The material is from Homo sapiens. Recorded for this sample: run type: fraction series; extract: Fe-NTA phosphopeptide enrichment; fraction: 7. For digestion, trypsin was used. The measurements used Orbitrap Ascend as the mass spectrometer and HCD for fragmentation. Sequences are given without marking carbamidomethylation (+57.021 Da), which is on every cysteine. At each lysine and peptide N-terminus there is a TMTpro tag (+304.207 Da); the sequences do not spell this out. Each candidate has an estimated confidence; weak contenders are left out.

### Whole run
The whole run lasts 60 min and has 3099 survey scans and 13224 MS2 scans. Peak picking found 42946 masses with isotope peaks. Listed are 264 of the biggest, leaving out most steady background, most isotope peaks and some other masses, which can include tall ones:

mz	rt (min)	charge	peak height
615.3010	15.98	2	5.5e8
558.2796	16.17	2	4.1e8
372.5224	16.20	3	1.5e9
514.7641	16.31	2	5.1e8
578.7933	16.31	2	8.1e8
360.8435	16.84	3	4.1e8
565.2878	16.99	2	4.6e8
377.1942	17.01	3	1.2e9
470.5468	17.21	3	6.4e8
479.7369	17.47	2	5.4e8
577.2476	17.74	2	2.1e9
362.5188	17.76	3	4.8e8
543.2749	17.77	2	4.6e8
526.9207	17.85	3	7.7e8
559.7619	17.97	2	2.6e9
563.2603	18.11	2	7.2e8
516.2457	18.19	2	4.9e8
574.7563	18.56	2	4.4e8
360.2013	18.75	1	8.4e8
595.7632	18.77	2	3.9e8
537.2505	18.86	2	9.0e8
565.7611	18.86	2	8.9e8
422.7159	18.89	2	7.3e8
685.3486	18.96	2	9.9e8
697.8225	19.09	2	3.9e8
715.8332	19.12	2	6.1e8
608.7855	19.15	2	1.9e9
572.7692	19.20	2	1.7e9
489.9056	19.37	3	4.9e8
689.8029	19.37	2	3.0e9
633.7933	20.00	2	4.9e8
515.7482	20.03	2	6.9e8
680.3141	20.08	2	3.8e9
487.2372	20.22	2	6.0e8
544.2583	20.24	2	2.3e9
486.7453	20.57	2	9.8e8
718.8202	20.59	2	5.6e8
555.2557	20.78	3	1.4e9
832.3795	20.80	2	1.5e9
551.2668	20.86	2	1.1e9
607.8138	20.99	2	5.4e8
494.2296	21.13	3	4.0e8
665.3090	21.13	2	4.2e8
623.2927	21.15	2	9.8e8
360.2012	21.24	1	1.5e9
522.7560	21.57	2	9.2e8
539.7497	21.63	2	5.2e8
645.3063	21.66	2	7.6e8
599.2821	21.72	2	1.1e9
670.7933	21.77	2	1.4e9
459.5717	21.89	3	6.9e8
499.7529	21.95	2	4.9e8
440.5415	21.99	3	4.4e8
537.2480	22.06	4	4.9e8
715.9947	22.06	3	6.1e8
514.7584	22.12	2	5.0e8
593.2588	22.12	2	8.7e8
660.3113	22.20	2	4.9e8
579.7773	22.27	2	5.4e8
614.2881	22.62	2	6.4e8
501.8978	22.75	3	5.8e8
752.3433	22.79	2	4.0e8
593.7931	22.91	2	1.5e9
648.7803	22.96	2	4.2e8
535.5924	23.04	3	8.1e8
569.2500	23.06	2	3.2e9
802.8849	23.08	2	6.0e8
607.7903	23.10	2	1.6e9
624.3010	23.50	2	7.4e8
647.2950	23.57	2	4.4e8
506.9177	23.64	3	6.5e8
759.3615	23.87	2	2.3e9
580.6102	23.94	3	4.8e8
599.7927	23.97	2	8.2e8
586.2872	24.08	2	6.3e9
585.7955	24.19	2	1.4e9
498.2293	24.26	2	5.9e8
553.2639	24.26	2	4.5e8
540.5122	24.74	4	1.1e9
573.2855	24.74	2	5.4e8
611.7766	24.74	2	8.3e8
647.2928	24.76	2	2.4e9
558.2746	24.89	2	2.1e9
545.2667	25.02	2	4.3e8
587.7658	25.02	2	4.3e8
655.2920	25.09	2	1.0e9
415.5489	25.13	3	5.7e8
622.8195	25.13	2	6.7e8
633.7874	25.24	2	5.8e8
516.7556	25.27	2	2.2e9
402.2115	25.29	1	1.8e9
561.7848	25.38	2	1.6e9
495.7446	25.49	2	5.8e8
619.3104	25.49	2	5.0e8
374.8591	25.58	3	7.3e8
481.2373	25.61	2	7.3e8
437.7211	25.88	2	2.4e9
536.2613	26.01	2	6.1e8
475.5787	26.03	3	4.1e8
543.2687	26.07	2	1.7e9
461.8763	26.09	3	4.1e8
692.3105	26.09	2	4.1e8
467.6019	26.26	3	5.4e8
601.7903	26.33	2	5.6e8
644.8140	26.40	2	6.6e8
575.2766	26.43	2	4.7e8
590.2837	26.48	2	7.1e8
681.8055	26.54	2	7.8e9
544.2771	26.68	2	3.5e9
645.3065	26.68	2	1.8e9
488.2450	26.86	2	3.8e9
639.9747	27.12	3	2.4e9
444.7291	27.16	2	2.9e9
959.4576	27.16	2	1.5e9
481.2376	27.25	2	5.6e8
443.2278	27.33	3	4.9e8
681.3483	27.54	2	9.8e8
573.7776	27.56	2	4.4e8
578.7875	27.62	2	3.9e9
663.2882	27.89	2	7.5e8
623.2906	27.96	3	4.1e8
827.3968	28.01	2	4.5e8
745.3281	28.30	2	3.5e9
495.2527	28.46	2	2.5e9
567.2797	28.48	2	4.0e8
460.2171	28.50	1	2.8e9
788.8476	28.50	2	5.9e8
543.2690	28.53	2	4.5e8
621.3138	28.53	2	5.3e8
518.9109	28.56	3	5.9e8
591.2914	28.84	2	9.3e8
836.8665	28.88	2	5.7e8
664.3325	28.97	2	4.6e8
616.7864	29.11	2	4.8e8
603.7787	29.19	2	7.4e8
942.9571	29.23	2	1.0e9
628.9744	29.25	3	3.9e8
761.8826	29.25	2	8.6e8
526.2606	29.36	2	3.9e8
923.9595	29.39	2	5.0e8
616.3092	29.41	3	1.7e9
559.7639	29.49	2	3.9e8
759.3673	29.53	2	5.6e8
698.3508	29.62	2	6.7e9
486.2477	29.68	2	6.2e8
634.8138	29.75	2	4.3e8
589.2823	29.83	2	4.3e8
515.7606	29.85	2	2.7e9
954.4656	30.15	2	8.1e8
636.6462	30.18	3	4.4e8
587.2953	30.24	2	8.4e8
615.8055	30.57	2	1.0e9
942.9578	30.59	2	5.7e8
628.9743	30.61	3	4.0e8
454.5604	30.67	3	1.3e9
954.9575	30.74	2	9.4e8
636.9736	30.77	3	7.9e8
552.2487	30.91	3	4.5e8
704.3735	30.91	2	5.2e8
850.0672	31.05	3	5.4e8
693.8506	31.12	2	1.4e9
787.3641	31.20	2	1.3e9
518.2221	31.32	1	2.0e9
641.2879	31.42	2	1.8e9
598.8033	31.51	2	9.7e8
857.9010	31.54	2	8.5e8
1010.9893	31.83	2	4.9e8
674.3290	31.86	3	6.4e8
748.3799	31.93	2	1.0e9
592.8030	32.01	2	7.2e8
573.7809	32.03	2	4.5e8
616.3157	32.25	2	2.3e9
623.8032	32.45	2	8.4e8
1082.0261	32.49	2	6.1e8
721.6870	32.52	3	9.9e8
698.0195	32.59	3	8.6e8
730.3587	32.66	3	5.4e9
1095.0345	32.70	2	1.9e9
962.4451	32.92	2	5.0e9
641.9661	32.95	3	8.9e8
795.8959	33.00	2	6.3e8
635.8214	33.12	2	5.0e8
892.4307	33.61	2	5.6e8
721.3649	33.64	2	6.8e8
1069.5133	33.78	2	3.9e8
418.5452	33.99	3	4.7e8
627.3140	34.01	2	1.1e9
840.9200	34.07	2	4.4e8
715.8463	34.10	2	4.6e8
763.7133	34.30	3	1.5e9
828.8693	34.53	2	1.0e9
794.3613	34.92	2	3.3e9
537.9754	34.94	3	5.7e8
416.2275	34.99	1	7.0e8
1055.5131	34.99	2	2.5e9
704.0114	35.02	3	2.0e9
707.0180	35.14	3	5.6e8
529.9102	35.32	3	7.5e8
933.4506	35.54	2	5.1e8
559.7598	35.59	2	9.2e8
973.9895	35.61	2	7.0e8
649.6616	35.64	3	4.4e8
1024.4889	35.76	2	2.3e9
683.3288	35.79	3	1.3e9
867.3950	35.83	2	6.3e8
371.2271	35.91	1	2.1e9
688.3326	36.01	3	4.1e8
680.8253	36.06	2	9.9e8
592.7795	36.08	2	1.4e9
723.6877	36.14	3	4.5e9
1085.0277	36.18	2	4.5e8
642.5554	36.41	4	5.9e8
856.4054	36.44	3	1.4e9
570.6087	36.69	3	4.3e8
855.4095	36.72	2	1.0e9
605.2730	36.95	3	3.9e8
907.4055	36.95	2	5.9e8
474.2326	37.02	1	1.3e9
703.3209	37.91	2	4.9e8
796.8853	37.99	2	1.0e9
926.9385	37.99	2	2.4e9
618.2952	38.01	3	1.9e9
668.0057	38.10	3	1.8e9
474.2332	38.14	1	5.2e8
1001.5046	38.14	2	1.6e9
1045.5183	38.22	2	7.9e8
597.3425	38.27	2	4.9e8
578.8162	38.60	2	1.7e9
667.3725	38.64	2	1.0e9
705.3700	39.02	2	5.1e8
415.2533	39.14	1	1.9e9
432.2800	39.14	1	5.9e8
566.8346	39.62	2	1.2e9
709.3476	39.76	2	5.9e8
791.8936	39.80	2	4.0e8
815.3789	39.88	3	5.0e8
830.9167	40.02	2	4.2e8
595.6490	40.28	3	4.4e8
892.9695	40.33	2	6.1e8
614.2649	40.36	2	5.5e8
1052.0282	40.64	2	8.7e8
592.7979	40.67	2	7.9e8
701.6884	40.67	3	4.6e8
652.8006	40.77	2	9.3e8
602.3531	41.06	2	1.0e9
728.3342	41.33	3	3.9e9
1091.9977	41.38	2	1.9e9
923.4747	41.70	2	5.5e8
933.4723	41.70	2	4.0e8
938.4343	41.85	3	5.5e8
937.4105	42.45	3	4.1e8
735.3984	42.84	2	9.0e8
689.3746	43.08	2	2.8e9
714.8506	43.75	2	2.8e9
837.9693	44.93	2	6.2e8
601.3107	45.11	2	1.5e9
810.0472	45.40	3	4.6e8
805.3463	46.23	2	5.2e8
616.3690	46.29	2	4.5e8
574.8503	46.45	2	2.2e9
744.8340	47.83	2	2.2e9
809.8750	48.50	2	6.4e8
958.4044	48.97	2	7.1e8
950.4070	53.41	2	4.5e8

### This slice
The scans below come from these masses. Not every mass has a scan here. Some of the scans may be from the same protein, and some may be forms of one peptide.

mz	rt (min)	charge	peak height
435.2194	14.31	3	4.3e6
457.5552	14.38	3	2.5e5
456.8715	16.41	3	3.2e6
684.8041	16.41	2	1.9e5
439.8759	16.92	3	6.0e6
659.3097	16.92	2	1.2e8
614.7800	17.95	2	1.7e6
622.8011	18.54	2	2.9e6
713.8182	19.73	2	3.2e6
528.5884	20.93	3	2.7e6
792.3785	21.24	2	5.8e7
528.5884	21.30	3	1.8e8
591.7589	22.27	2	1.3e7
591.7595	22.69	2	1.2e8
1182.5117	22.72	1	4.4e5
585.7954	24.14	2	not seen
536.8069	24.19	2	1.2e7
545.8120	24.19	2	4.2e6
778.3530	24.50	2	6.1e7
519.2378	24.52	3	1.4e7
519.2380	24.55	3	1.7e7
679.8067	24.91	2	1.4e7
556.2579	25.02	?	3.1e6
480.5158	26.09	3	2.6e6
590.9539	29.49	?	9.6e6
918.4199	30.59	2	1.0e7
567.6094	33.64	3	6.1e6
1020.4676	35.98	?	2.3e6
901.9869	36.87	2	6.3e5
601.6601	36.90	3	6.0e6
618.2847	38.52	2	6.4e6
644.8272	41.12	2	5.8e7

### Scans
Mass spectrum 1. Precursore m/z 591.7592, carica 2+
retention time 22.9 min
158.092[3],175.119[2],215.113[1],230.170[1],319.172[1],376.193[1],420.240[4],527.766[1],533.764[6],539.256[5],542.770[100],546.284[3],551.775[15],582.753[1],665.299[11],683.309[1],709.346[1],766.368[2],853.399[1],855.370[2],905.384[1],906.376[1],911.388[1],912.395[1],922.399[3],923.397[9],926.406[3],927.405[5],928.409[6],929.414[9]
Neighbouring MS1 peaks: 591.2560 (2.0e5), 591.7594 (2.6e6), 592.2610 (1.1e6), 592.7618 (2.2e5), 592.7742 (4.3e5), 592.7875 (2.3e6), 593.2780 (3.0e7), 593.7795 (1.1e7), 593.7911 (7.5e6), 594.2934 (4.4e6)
Peak annotations:
m/z 175.12: y(1) +R
m/z 319.17: y(3) +SG
m/z 376.19: y(4) +G
m/z 539.26: y(5) +Y
m/z 420.24: b(1) +D
m/z 158.09: y(1)-NH3
m/z 215.11: y(2)-NH3
m/z 665.30: y(7)-H3PO4
m/z 546.28: b(3)-H3PO4
m/z 709.35: b(4)-H3PO4
m/z 766.37: b(5)-H3PO4
m/z 853.40: b(6)-H3PO4
m/z 542.77: prec-H3PO4++
m/z 582.75: prec-H2O++
First choice: DGS(+79.97)YGSGR
Est. probability: 99%
Could also be: none in contention

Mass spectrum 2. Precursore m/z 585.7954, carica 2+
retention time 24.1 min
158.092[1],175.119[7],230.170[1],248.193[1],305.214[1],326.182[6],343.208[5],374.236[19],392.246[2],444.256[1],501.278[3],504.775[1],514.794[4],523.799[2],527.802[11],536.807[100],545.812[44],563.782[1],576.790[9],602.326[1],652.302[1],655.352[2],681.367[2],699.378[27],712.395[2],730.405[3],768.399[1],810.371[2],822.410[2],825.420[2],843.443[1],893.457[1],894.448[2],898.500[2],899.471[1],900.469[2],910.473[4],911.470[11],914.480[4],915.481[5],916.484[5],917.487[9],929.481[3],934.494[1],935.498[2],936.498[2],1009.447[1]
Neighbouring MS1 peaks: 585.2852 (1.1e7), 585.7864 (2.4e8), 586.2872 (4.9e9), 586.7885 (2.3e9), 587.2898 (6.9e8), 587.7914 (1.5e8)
Peak annotations:
m/z 175.12: y(1) +R
m/z 343.21: y(3) +PA
m/z 444.26: y(4) +T
m/z 501.28: y(5) +G
m/z 602.33: y(6) +T
m/z 699.38: y(7) +P
m/z 158.09: y(1)-NH3
m/z 326.18: y(3)-NH3
m/z 681.37: y(7)-H2O
m/z 652.30: b(3)-H2O
m/z 730.41: b(5)-H3PO4
m/z 810.37: b(5)-H2O
m/z 898.50: b(7)-H3PO4
m/z 536.81: prec-H3PO4++
m/z 576.79: prec-H2O++
m/z 305.21: cleaved tag
First choice: S(+79.97)PTGTPAR
Est. probability: 99%
Could also be: none in contention

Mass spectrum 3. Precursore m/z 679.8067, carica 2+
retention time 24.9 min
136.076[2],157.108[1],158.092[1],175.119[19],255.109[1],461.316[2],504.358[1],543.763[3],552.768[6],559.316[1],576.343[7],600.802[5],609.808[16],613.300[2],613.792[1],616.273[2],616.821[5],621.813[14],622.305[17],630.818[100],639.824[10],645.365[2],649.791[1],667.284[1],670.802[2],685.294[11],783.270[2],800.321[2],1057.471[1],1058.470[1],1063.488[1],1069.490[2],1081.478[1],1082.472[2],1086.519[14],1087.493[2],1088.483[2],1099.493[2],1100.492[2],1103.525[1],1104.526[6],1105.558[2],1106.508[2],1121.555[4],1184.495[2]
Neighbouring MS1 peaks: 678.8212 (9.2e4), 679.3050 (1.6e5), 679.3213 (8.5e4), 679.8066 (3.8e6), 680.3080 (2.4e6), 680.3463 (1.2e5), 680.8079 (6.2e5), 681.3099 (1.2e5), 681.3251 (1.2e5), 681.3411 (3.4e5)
Peak annotations:
m/z 175.12: y(1) +R
m/z 616.27: y(4) +YYD
m/z 783.27: y(5) +S(+79.97)
m/z 461.32: b(1) +R
m/z 576.34: b(2) +D
m/z 1184.50: b(6)
m/z 157.11: y(1)-H2O
m/z 158.09: y(1)-NH3
m/z 685.29: y(5)-H3PO4
m/z 800.32: y(6)-H3PO4
m/z 559.32: b(2)-NH3
m/z 645.37: b(3)-H3PO4
m/z 1086.52: b(6)-H3PO4
m/z 543.76: b(6)-H3PO4++
m/z 630.82: prec-H3PO4++
m/z 670.80: prec-H2O++
m/z 136.08: immonium Y
First choice: RDS(+79.97)YYDR
Est. probability: 99%
Could also be: none in contention

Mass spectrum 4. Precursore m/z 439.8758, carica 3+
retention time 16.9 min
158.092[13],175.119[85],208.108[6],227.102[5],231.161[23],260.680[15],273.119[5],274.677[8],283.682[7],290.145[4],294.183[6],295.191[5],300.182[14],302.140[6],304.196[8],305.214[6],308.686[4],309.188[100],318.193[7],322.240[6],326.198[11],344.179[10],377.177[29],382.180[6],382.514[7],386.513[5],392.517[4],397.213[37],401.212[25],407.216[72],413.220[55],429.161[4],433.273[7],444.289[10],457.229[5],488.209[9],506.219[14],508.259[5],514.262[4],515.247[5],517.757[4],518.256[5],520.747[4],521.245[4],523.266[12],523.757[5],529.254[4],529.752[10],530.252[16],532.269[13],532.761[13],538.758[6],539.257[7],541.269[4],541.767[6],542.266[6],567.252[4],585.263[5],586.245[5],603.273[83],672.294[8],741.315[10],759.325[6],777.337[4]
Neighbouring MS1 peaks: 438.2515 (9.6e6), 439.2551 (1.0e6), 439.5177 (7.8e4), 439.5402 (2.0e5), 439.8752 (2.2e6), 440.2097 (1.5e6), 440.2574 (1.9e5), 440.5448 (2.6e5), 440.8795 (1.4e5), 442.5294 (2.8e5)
Peak annotations:
m/z 175.12: y(1) +R
m/z 290.15: y(2) +D
m/z 377.18: y(3) +S
m/z 506.22: y(4) +E
m/z 603.27: y(5) +P
m/z 302.14: y(5)++
m/z 231.16: b(1)++ +R
m/z 274.68: b(2)++ +S
m/z 158.09: y(1)-NH3
m/z 273.12: y(2)-NH3
m/z 488.21: y(4)-H2O
m/z 585.26: y(5)-H2O
m/z 586.25: y(5)-NH3
m/z 672.29: y(6)-H3PO4
m/z 759.33: y(7)-H3PO4
m/z 309.19: b(3)-H3PO4++
m/z 523.27: b(7)-H3PO4++
m/z 407.22: prec-H3PO4+++
m/z 227.10: PE internal
m/z 429.16: PESD internal
m/z 305.21: cleaved tag
First choice: RSS(+79.97)PESDR
Est. probability: 98%
Could also be: none in contention

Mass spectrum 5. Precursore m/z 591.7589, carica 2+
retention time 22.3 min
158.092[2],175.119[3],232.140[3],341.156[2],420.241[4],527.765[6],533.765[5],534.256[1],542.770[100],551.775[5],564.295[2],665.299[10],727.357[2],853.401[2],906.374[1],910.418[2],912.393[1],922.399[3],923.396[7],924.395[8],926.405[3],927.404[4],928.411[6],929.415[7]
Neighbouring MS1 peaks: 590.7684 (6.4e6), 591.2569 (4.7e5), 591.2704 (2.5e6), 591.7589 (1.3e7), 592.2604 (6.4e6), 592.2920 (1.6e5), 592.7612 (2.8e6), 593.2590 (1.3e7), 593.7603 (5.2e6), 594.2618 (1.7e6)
Peak annotations:
m/z 175.12: y(1) +R
m/z 232.14: y(2) +G
m/z 420.24: b(1) +D
m/z 564.30: b(3) +GS
m/z 727.36: b(4) +Y
m/z 158.09: y(1)-NH3
m/z 665.30: y(7)-H3PO4
m/z 853.40: b(6)-H3PO4
m/z 910.42: b(7)-H3PO4
m/z 542.77: prec-H3PO4++
First choice: DGSYGS(+79.97)GR
Est. probability: 99%
Could also be: none in contention

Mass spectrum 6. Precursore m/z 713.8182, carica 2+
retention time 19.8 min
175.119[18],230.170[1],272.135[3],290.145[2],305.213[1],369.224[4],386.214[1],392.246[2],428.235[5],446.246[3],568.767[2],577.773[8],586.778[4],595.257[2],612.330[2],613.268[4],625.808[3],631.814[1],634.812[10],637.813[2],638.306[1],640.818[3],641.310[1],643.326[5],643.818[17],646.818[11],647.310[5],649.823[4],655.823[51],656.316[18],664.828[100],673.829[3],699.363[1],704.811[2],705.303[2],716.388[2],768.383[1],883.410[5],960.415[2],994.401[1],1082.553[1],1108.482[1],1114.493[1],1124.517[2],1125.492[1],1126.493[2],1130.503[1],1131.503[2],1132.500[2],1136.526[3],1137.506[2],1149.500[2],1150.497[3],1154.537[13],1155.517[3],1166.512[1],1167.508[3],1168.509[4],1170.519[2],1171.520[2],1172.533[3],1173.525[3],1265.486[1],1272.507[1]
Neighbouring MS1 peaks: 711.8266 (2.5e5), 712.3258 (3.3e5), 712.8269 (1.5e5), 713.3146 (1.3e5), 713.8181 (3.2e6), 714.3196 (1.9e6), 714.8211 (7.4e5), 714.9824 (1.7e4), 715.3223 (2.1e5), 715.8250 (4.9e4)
Peak annotations:
m/z 175.12: y(1) +R
m/z 290.15: y(2) +D
m/z 446.25: y(3) +R
m/z 392.25: b(1) +S
m/z 612.33: b(3) +GY
m/z 699.36: b(4) +S
m/z 272.14: y(2)-H2O
m/z 428.24: y(3)-H2O
m/z 768.38: b(5)-H3PO4
m/z 883.41: b(6)-H3PO4
m/z 1154.54: b(8)-H3PO4
m/z 577.77: b(8)-H3PO4++
m/z 664.83: prec-H3PO4++
m/z 704.81: prec-H2O++
m/z 705.30: prec-NH3++
m/z 305.21: cleaved tag
First choice: SGYSS(+79.97)DRDR
Est. probability: 95%
Could also be: none in contention

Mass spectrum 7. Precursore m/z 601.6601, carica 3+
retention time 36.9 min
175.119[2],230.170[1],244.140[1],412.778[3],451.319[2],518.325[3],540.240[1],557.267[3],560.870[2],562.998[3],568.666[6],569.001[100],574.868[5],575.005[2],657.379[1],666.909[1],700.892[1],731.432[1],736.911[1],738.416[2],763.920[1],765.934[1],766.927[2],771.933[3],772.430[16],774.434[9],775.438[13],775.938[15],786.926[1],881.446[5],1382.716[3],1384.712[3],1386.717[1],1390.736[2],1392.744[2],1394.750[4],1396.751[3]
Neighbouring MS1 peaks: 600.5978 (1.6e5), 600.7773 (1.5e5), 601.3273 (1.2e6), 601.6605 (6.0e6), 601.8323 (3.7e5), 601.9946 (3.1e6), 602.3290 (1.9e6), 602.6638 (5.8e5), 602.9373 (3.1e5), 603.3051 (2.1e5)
Peak annotations:
m/z 175.12: y(1) +R
m/z 412.78: b(2)++ +SK
m/z 518.33: b(4)++ +PN
m/z 574.87: b(5)++ +L
m/z 666.91: b(7)++ +PS
m/z 731.43: b(8)++ +E
m/z 244.14: y(2)-H3PO4
m/z 557.27: y(5)-H3PO4
m/z 881.45: y(8)-H3PO4
m/z 657.38: y(9)-H3PO4++
m/z 765.93: b(9)-H3PO4++
m/z 569.00: prec-H3PO4+++
First choice: SKPNLPSES(+79.97)R
Est. probability: 98%
Could also be: none in contention

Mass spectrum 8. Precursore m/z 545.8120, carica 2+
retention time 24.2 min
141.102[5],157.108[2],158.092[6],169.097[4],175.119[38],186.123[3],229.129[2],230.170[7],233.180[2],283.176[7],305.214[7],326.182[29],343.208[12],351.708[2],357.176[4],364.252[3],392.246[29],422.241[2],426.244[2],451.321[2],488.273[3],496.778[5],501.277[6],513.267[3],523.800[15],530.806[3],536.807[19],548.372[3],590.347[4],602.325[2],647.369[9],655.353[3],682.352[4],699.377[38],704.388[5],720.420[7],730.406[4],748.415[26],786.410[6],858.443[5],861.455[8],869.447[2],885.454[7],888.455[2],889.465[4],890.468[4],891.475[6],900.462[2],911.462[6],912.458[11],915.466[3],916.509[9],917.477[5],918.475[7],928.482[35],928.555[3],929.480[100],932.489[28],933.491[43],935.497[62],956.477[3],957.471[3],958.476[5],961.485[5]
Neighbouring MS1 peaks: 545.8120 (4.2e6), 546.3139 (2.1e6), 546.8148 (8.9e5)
Against scan 2, the neutral mass is about 79.97 Da lighter. The peaks in common include that scan's y(1), y(3), y(5), y(6) and y(7).
Peak annotations:
m/z 175.12: y(1) +R
m/z 343.21: y(3) +PA
m/z 501.28: y(5) +GT
m/z 602.33: y(6) +T
m/z 699.38: y(7) +P
m/z 392.25: b(1) +S
m/z 590.35: b(3) +PT
m/z 647.37: b(4) +G
m/z 748.42: b(5) +T
m/z 916.51: b(7) +PA
m/z 157.11: y(1)-H2O
m/z 158.09: y(1)-NH3
m/z 229.13: y(2)-NH3
m/z 326.18: y(3)-NH3
m/z 426.24: y(4)-H2O
m/z 682.35: y(7)-NH3
m/z 730.41: b(5)-H2O
m/z 364.25: a(1)
m/z 720.42: a(5)
m/z 536.81: prec-H2O++
m/z 357.18: PTGT internal
m/z 305.21: cleaved tag
First choice: SPTGTPAR
Est. probability: 99%
Could also be: none in contention

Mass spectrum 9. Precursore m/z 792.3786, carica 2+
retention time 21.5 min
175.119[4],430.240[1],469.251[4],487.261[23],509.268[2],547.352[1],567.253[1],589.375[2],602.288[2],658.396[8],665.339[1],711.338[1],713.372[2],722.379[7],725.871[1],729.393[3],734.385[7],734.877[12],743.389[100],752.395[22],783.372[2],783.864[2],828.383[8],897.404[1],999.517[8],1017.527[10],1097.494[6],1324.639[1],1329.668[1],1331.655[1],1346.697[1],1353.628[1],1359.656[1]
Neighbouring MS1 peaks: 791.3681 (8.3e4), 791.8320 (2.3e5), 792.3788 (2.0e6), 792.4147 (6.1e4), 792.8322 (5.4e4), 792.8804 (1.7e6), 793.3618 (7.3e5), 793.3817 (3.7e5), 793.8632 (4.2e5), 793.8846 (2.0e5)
Peak annotations:
m/z 175.12: y(1) +R
m/z 430.24: y(4) +PSA
m/z 487.26: y(5) +G
m/z 602.29: y(6) +D
m/z 828.38: y(8) +PE
m/z 589.38: b(3) +GAR
m/z 1097.49: b(7)
m/z 469.25: y(5)-H2O
m/z 897.40: y(9)-H3PO4
m/z 658.40: b(4)-H3PO4
m/z 999.52: b(7)-H3PO4
m/z 743.39: prec-H3PO4++
m/z 783.37: prec-H2O++
m/z 783.86: prec-NH3++
First choice: GARS(+79.97)PEDGPSAR
Est. probability: 99%
Could also be: none in contention

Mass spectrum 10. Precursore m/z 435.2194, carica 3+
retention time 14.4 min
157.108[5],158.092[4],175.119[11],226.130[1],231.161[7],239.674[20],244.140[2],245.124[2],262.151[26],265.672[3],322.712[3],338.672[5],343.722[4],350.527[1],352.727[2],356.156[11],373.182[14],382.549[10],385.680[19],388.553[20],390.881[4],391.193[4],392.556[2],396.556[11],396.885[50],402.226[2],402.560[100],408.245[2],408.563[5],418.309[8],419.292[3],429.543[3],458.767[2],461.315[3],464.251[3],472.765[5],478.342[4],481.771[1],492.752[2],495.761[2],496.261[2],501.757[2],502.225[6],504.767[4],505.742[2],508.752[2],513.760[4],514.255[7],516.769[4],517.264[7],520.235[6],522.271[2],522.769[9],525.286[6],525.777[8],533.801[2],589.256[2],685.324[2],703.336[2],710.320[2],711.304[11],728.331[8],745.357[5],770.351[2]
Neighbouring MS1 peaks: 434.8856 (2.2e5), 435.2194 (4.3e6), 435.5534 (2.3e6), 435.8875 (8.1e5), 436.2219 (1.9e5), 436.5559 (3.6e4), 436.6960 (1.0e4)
Peak annotations:
m/z 175.12: y(1) +R
m/z 262.15: y(2) +S
m/z 391.19: y(3) +E
m/z 520.24: y(4) +E
m/z 338.67: y(5)++ +R
m/z 461.32: b(1) +R
m/z 231.16: b(1)++
m/z 157.11: y(1)-H2O
m/z 158.09: y(1)-NH3
m/z 244.14: y(2)-H2O
m/z 245.12: y(2)-NH3
m/z 373.18: y(3)-H2O
m/z 502.23: y(4)-H2O
m/z 745.36: y(6)-H3PO4
m/z 265.67: b(2)-H3PO4++
m/z 343.72: b(3)-H3PO4++
m/z 408.25: b(4)-H3PO4++
m/z 472.77: b(5)-H3PO4++
m/z 402.56: prec-H3PO4+++
m/z 429.54: prec-NH3+++
First choice: RS(+79.97)REESR
Est. probability: 98%
Could also be: none in contention

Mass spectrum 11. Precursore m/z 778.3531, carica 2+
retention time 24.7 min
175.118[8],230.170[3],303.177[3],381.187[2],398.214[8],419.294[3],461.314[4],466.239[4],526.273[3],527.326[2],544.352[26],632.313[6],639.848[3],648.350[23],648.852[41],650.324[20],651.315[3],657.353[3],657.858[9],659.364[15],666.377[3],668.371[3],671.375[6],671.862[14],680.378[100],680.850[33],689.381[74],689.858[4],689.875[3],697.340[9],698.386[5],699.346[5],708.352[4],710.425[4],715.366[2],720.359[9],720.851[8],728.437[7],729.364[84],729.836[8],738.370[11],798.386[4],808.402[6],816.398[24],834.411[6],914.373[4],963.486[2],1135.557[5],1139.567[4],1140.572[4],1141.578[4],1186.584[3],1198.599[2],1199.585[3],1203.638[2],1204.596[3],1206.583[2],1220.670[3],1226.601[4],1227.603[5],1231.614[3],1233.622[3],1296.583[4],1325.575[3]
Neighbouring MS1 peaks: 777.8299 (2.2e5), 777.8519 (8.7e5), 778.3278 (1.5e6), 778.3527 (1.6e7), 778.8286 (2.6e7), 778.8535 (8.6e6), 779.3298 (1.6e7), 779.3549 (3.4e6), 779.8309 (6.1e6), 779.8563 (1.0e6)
Peak annotations:
m/z 175.12: y(1) +R
m/z 303.18: y(2) +Q
m/z 466.24: y(3) +Y
m/z 650.32: y(5) +PS
m/z 914.37: y(7) +PS(+79.97)
m/z 461.31: b(1) +R
m/z 632.31: y(5)-H2O
m/z 816.40: y(7)-H3PO4
m/z 544.35: b(2)-H3PO4
m/z 808.40: b(4)-H3PO4
m/z 729.36: prec-H3PO4++
First choice: RT(+79.97)PS(+79.97)PSYQR
Est. probability: 90%
Could also be: RT(+79.97)PSPS(+79.97)YQR [10%]
The doubt is over which residue is modified.

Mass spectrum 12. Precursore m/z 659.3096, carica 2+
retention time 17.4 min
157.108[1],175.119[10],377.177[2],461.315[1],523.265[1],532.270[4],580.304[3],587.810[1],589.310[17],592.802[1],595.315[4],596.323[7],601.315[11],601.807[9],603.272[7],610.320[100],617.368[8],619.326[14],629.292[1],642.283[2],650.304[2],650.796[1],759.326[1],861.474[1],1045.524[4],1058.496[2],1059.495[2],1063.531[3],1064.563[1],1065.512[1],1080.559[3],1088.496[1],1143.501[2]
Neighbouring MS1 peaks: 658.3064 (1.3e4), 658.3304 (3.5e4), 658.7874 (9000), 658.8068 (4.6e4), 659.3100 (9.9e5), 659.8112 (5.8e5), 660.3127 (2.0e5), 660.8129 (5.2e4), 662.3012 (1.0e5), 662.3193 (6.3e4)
The same neutral mass as scan 4, at another charge. The peaks in common include scan 4's y(1), y(3) and y(5).
Peak annotations:
m/z 175.12: y(1) +R
m/z 377.18: y(3) +SD
m/z 603.27: y(5) +PE
m/z 461.32: b(1) +R
m/z 1143.50: b(7)
m/z 157.11: y(1)-H2O
m/z 759.33: y(7)-H3PO4
m/z 617.37: b(3)-H3PO4
m/z 1045.52: b(7)-H3PO4
m/z 523.27: b(7)-H3PO4++
m/z 610.32: prec-H3PO4++
m/z 650.30: prec-H2O++
m/z 650.80: prec-NH3++
First choice: RSS(+79.97)PESDR
Est. probability: 80%
Could also be: RS(+79.97)SPESDR [20%]
The doubt is over which residue is modified.

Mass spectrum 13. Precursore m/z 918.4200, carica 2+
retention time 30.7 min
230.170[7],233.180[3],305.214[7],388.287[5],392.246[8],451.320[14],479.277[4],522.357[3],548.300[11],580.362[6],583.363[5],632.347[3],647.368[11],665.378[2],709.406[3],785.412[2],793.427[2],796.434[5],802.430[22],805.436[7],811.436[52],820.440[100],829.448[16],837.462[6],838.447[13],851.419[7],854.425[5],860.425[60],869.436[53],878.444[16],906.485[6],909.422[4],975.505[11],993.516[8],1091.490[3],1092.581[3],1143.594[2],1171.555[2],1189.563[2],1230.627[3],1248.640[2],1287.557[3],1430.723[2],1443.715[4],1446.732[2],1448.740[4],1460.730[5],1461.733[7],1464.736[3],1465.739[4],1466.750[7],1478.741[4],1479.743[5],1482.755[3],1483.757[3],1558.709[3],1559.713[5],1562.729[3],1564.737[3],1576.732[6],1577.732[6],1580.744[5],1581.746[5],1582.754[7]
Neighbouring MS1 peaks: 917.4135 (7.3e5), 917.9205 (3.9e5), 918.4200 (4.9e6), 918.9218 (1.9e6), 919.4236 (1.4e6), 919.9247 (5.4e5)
Peak annotations:
m/z 451.32: y(1) +K
m/z 580.36: y(2) +E
m/z 709.41: y(3) +E
m/z 837.46: y(4) +Q
m/z 1091.49: y(6) +SS(+79.97)
m/z 392.25: b(1) +S
m/z 479.28: b(2) +S
m/z 820.44: y(4)-NH3
m/z 906.49: y(5)-H3PO4
m/z 993.52: y(6)-H3PO4
m/z 1092.58: y(7)-H3PO4
m/z 548.30: b(3)-H3PO4
m/z 647.37: b(4)-H3PO4
m/z 869.44: prec-H3PO4++
m/z 909.42: prec-H2O++
m/z 305.21: cleaved tag
First choice: SSS(+79.97)VSS(+79.97)QEEK
Est. probability: 85%
Could also be: SSS(+79.97)VS(+79.97)SQEEK [10%]
The doubt is over which residue is modified.

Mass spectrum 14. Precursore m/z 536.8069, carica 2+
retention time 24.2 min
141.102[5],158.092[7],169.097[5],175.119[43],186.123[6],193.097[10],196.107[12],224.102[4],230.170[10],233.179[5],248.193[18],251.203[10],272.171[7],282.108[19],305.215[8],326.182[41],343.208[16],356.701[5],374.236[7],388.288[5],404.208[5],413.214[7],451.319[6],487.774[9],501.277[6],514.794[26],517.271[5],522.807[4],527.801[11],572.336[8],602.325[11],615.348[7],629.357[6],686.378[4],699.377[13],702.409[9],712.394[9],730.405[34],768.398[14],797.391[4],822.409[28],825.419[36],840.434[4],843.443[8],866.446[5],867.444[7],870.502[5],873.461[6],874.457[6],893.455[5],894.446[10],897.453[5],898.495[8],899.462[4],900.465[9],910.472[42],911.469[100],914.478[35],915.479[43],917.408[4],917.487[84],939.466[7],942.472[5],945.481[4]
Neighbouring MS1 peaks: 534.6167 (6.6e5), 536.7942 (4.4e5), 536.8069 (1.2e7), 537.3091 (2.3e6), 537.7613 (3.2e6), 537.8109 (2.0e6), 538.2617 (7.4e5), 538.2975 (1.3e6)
Relative to scan 8, the neutral mass is about 18.01 Da lighter. Recurring here: that scan's y(1), y(3), y(5), y(6) and y(7). Shifted by that mass: that scan's b(1) to 374.24, b(3) to 572.34, b(4) to 629.36, b(5) to 730.41, b(7) to 898.50.
Peak annotations:
m/z 175.12: y(1) +R
m/z 343.21: y(3) +PA
m/z 501.28: y(5) +GT
m/z 602.33: y(6) +T
m/z 699.38: y(7) +P
m/z 374.24: b(1) +S(-18.01)
m/z 572.34: b(3) +PT
m/z 629.36: b(4) +G
m/z 730.41: b(5) +T
m/z 898.50: b(7) +PA
m/z 158.09: y(1)-NH3
m/z 326.18: y(3)-NH3
m/z 712.39: b(5)-H2O
m/z 702.41: a(5)
m/z 870.50: a(7)
m/z 527.80: prec-H2O++
m/z 305.22: cleaved tag
First choice: S(-18.01)PTGTPAR
Est. probability: 90%
Could also be: none in contention

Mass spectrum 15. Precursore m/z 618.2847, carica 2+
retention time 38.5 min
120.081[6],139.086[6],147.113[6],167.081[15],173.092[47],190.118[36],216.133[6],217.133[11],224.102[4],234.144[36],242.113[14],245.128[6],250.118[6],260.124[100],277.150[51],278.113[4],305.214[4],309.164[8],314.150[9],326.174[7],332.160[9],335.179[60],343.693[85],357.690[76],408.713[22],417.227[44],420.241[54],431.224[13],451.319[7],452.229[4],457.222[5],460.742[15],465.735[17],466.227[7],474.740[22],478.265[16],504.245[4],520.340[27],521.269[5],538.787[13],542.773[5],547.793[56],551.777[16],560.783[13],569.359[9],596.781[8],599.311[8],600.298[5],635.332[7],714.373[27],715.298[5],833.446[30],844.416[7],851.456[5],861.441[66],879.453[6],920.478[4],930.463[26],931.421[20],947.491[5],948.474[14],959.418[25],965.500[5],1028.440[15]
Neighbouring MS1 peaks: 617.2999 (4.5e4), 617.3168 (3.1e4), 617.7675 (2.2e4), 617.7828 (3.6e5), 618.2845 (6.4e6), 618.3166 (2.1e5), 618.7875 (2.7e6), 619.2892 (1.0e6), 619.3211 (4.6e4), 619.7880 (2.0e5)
Peak annotations: -
First choice: no peptide assigned

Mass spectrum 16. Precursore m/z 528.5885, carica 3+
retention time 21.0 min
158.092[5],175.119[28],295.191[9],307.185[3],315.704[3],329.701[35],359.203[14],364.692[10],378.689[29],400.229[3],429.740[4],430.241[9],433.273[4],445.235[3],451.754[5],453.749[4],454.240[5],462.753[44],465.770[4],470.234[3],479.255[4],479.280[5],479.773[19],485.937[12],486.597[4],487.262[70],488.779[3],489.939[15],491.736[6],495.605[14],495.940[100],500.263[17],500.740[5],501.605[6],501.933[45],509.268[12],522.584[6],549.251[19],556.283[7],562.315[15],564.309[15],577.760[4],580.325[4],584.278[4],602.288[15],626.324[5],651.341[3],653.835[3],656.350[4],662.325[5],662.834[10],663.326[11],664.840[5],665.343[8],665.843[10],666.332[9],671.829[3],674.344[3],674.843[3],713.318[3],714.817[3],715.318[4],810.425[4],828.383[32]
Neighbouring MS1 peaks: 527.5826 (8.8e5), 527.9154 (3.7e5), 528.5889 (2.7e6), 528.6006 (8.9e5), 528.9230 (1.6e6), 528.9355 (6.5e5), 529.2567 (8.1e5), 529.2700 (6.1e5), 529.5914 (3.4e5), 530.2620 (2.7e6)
The same neutral mass as scan 9, at another charge. The peaks in common include scan 9's y(1), y(4), y(5), y(6) and y(8).
Peak annotations:
m/z 175.12: y(1) +R
m/z 430.24: y(4) +PSA
m/z 487.26: y(5) +G
m/z 602.29: y(6) +D
m/z 828.38: y(8) +PE
m/z 433.27: b(2) +GA
m/z 295.19: b(3)++ +R
m/z 378.69: b(4)++ +S(+79.97)
m/z 491.74: b(6)++ +PE
m/z 549.25: b(7)++ +D
m/z 577.76: b(8)++ +G
m/z 158.09: y(1)-NH3
m/z 470.23: y(5)-NH3
m/z 584.28: y(6)-H2O
m/z 713.32: y(7)-H2O
m/z 329.70: b(4)-H3PO4++
m/z 500.26: b(7)-H3PO4++
m/z 522.58: prec-H2O+++
First choice: GARS(+79.97)PEDGPSAR
Est. probability: 99%
Could also be: none in contention

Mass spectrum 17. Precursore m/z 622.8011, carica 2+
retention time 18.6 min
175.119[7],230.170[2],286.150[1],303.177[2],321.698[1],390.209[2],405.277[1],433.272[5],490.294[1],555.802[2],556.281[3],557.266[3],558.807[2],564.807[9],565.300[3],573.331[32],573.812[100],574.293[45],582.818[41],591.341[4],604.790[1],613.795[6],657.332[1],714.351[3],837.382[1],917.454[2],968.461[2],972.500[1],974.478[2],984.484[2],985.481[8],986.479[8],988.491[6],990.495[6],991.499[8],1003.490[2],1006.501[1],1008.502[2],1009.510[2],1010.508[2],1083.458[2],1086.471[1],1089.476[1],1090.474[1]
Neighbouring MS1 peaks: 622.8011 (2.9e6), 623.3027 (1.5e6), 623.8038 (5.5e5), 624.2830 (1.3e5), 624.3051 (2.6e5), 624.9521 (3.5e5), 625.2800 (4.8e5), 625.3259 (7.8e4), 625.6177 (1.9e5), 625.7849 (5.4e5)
Peak annotations:
m/z 175.12: y(1) +R
m/z 303.18: y(2) +Q
m/z 390.21: y(3) +S
m/z 574.29: y(5) +PS
m/z 433.27: b(1) +Q
m/z 490.29: b(2) +G
m/z 286.15: y(2)-NH3
m/z 556.28: y(5)-H2O
m/z 557.27: y(5)-NH3
m/z 657.33: y(6)-H3PO4
m/z 714.35: y(7)-H3PO4
m/z 573.33: b(3)-H3PO4
m/z 837.38: b(5)-H2O
m/z 972.50: b(7)-H3PO4
m/z 405.28: a(1)
m/z 573.81: prec-H3PO4++
m/z 613.80: prec-H2O++
First choice: QGT(+79.97)PSSQR
Est. probability: 99%
Could also be: none in contention

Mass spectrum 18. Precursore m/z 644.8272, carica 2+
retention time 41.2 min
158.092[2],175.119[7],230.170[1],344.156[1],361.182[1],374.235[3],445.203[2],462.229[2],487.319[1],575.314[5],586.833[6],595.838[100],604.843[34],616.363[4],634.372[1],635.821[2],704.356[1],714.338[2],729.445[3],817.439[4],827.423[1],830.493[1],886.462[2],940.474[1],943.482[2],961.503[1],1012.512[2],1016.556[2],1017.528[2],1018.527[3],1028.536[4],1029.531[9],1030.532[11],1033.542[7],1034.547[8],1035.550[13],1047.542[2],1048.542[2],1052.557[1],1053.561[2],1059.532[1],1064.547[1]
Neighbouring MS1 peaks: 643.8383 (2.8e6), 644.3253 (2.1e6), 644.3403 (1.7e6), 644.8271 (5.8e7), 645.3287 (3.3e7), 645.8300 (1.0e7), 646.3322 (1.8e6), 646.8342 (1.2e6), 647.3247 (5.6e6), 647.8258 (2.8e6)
Peak annotations:
m/z 175.12: y(1) +R
m/z 361.18: y(3) +GE
m/z 462.23: y(4) +T
m/z 575.31: y(5) +I
m/z 704.36: y(6) +E
m/z 817.44: y(7) +L
m/z 714.34: b(3) +S(+79.97)LE
m/z 827.42: b(4) +I
m/z 158.09: y(1)-NH3
m/z 344.16: y(3)-NH3
m/z 445.20: y(4)-NH3
m/z 487.32: b(2)-H3PO4
m/z 616.36: b(3)-H3PO4
m/z 729.45: b(4)-H3PO4
m/z 830.49: b(5)-H3PO4
m/z 1016.56: b(7)-H3PO4
m/z 595.84: prec-H3PO4++
m/z 635.82: prec-H2O++
First choice: S(+79.97)LEITGER
Est. probability: 99%
Could also be: none in contention

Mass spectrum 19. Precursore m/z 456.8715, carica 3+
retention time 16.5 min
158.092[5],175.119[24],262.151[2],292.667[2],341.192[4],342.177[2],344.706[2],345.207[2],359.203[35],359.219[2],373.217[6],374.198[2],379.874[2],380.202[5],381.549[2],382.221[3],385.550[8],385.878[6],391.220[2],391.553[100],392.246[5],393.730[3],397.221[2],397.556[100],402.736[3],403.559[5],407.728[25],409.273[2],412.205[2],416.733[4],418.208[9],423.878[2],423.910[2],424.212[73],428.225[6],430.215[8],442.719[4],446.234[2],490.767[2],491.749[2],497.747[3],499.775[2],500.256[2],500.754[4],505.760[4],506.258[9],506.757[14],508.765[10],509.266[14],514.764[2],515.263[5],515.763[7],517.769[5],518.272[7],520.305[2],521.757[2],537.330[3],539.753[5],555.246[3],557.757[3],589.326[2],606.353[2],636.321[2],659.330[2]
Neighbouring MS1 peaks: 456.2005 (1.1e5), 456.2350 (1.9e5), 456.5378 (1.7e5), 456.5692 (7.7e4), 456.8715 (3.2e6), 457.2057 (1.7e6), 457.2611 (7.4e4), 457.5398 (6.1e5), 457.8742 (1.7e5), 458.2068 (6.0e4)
Peak annotations:
m/z 175.12: y(1) +R
m/z 262.15: y(2) +S
m/z 359.20: y(3) +P
m/z 392.25: b(1) +S
m/z 520.31: b(2) +Q
m/z 158.09: y(1)-NH3
m/z 341.19: y(3)-H2O
m/z 342.18: y(3)-NH3
m/z 428.23: y(4)-H3PO4
m/z 292.67: y(5)-H3PO4++
m/z 589.33: b(3)-H3PO4
m/z 373.22: b(4)-H3PO4++
m/z 424.21: prec-H3PO4+++
First choice: SQS(+79.97)RS(+79.97)PSR
Est. probability: 98%
Could also be: none in contention

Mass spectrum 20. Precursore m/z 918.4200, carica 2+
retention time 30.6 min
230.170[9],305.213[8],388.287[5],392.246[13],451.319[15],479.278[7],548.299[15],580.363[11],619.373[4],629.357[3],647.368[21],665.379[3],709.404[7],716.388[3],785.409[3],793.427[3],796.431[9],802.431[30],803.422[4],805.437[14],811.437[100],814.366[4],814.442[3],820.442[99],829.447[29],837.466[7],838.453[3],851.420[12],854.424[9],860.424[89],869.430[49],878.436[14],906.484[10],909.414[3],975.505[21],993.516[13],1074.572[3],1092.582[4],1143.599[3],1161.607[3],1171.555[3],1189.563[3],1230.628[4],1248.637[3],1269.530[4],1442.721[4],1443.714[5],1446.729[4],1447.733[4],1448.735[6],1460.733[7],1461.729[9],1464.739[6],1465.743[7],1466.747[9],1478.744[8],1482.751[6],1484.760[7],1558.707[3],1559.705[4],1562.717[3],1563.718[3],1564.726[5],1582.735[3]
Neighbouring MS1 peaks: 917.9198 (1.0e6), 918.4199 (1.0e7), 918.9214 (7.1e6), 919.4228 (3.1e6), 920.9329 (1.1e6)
The same precursor as scan 13 and at about the same time. Shared peaks include that scan's b(1), b(2), y(1), y(2), y(3) and y(4).
Peak annotations:
m/z 451.32: y(1) +K
m/z 580.36: y(2) +E
m/z 709.40: y(3) +E
m/z 837.47: y(4) +Q
m/z 392.25: b(1) +S
m/z 479.28: b(2) +S
m/z 820.44: y(4)-NH3
m/z 906.48: y(5)-H3PO4
m/z 993.52: y(6)-H3PO4
m/z 1092.58: y(7)-H3PO4
m/z 548.30: b(3)-H3PO4
m/z 647.37: b(4)-H3PO4
m/z 814.37: b(5)-H2O
m/z 869.43: prec-H3PO4++
m/z 909.41: prec-H2O++
m/z 305.21: cleaved tag
First choice: SSS(+79.97)VSS(+79.97)QEEK
Est. probability: 75%
Could also be: SSS(+79.97)VS(+79.97)SQEEK [20%]
The doubt is over which residue is modified.

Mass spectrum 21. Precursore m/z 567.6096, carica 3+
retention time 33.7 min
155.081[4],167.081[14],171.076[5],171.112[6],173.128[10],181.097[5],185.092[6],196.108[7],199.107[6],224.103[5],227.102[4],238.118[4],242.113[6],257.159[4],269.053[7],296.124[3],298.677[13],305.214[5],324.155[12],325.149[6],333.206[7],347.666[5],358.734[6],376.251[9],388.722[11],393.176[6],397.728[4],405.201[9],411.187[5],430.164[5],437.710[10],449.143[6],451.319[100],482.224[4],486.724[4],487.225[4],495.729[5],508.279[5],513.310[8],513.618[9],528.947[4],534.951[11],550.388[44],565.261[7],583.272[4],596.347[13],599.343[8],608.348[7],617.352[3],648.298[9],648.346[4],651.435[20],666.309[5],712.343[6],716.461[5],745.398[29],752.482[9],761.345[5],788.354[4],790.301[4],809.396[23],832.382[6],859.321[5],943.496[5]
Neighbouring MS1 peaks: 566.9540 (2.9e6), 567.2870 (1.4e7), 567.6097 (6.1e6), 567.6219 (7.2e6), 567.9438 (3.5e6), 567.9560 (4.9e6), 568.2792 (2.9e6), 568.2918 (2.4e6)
Peak annotations:
m/z 712.34: y(6)
m/z 809.40: y(7) +P
m/z 405.20: y(7)++
m/z 376.25: b(1) +A
m/z 513.31: b(2) +H
m/z 257.16: b(2)++
m/z 347.67: b(3)++ +T(+79.97)
m/z 648.35: y(6)-CH4SO
m/z 745.40: y(7)-CH4SO
m/z 943.50: y(9)-CH4SO
m/z 596.35: b(3)-H3PO4
m/z 298.68: b(3)-H3PO4++
m/z 397.73: b(5)-H3PO4++
m/z 437.71: b(5)-H2O++
m/z 534.95: prec-H3PO4+++
m/z 305.21: cleaved tag
First choice: AHT(+79.97)PTPGIYM(+15.99)GR
Est. probability: 50%
Could also be: something unlisted [50%]

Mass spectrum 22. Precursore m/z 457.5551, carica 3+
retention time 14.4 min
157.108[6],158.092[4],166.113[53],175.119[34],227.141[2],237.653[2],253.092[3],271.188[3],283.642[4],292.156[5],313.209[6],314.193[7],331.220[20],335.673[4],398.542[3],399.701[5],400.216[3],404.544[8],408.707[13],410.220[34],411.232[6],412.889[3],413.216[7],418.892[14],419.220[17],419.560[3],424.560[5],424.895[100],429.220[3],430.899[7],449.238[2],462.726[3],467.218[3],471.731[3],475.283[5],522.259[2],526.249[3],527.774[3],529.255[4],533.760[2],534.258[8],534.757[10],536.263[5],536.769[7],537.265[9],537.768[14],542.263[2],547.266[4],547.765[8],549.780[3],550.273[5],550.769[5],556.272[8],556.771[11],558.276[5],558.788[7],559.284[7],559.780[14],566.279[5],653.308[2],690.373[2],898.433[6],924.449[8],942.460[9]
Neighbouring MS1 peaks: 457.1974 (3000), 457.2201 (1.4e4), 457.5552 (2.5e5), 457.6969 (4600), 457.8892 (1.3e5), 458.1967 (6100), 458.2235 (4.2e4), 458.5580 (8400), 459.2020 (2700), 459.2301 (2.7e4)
Peak annotations:
m/z 175.12: y(1) +R
m/z 331.22: y(2) +R
m/z 166.11: y(2)++
m/z 292.16: y(4)++ +HD
m/z 335.67: y(5)++ +S
m/z 399.70: y(6)++ +Q
m/z 157.11: y(1)-H2O
m/z 158.09: y(1)-NH3
m/z 313.21: y(2)-H2O
m/z 314.19: y(2)-NH3
m/z 429.22: y(3)-NH3
m/z 566.28: y(4)-NH3
m/z 283.64: y(4)-NH3++
m/z 653.31: y(5)-NH3
m/z 475.28: b(2)-H3PO4
m/z 690.37: b(4)-H3PO4
m/z 942.46: b(6)-H3PO4
m/z 471.73: b(6)-H3PO4++
m/z 549.78: b(7)-H3PO4++
m/z 424.90: prec-H3PO4+++
m/z 253.09: HD internal
First choice: T(+79.97)SQSHDRR
Est. probability: 55%
Could also be: TS(+79.97)QSHDRR [40%]
The doubt is over which residue is modified.

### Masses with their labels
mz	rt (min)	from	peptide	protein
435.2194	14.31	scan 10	RS(+79.97)REESR	SRSF4
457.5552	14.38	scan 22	T(+79.97)SQSHDRR (site uncertain)	ZC3H13
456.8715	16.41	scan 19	SQS(+79.97)RS(+79.97)PSR	SRSF4 (or a close relative)
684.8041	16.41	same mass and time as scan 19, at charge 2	SQS(+79.97)RS(+79.97)PSR	SRSF4 (or a close relative)
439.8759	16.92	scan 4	RSS(+79.97)PESDR	ZC3H13
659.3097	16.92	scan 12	RSS(+79.97)PESDR (site uncertain)	ZC3H13
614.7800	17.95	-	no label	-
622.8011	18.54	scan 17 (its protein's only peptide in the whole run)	QGT(+79.97)PSSQR	RBM7 (rests on one peptide)
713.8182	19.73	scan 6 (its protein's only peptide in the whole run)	SGYSS(+79.97)DRDR	DDX5 (rests on one peptide)
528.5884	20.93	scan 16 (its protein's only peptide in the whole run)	GARS(+79.97)PEDGPSAR	ASAP3 (rests on one peptide)
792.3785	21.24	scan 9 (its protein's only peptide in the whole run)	GARS(+79.97)PEDGPSAR	ASAP3 (rests on one peptide)
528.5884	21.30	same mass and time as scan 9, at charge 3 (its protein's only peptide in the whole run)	GARS(+79.97)PEDGPSAR	ASAP3 (rests on one peptide)
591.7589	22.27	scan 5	DGSYGS(+79.97)GR	SRSF4
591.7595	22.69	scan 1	DGS(+79.97)YGSGR	SRSF4
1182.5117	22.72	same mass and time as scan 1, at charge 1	DGS(+79.97)YGSGR	SRSF4
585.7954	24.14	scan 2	S(+79.97)PTGTPAR	TRA2A
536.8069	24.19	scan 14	S(-18.01)PTGTPAR	TRA2A
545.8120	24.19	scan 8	SPTGTPAR	TRA2A
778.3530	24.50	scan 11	RT(+79.97)PS(+79.97)PSYQR (site uncertain)	ZC3H13
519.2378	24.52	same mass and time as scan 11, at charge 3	RT(+79.97)PS(+79.97)PSYQR (site uncertain)	ZC3H13
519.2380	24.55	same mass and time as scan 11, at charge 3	RT(+79.97)PS(+79.97)PSYQR (site uncertain)	ZC3H13
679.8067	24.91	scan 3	RDS(+79.97)YYDR	TRA2A
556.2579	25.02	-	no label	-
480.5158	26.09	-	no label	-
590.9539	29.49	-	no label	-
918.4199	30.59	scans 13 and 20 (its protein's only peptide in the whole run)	SSS(+79.97)VSS(+79.97)QEEK (site uncertain)	TSC2 (rests on one peptide)
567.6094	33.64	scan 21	AHT(+79.97)PTPGIYM(+15.99)GR (uncertain)	TRA2A, if the peptide is right
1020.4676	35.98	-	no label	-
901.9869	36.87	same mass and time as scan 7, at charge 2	SKPNLPSES(+79.97)R	SRSF4
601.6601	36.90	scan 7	SKPNLPSES(+79.97)R	SRSF4
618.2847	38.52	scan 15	no label	-
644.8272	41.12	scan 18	S(+79.97)LEITGER	ZC3H13

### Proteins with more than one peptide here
- Scans 1, 5, 7, 10 and 19: 4 peptides of Serine/arginine-rich splicing factor 4 (SRSF4, Q08170). These scans cover residues 76-83, 359-365, 402-409 and 450-459 of its 494 residues. 1 of the peptides could also come from a close relative.
- Scans 2, 3, 8 and 14: 2 peptides of Transformer-2 protein homolog alpha (TRA2A, Q13595). These scans cover residues 20-27 and 234-240 of its 282 residues. Scan 21 may belong here too.
- Scans 4, 11, 12, 18 and 22: 4 peptides of Zinc finger CCCH domain-containing protein 13 (ZC3H13, Q5T200). These scans cover residues 353-361, 406-413, 1240-1247 and 1277-1284 of its 1668 residues.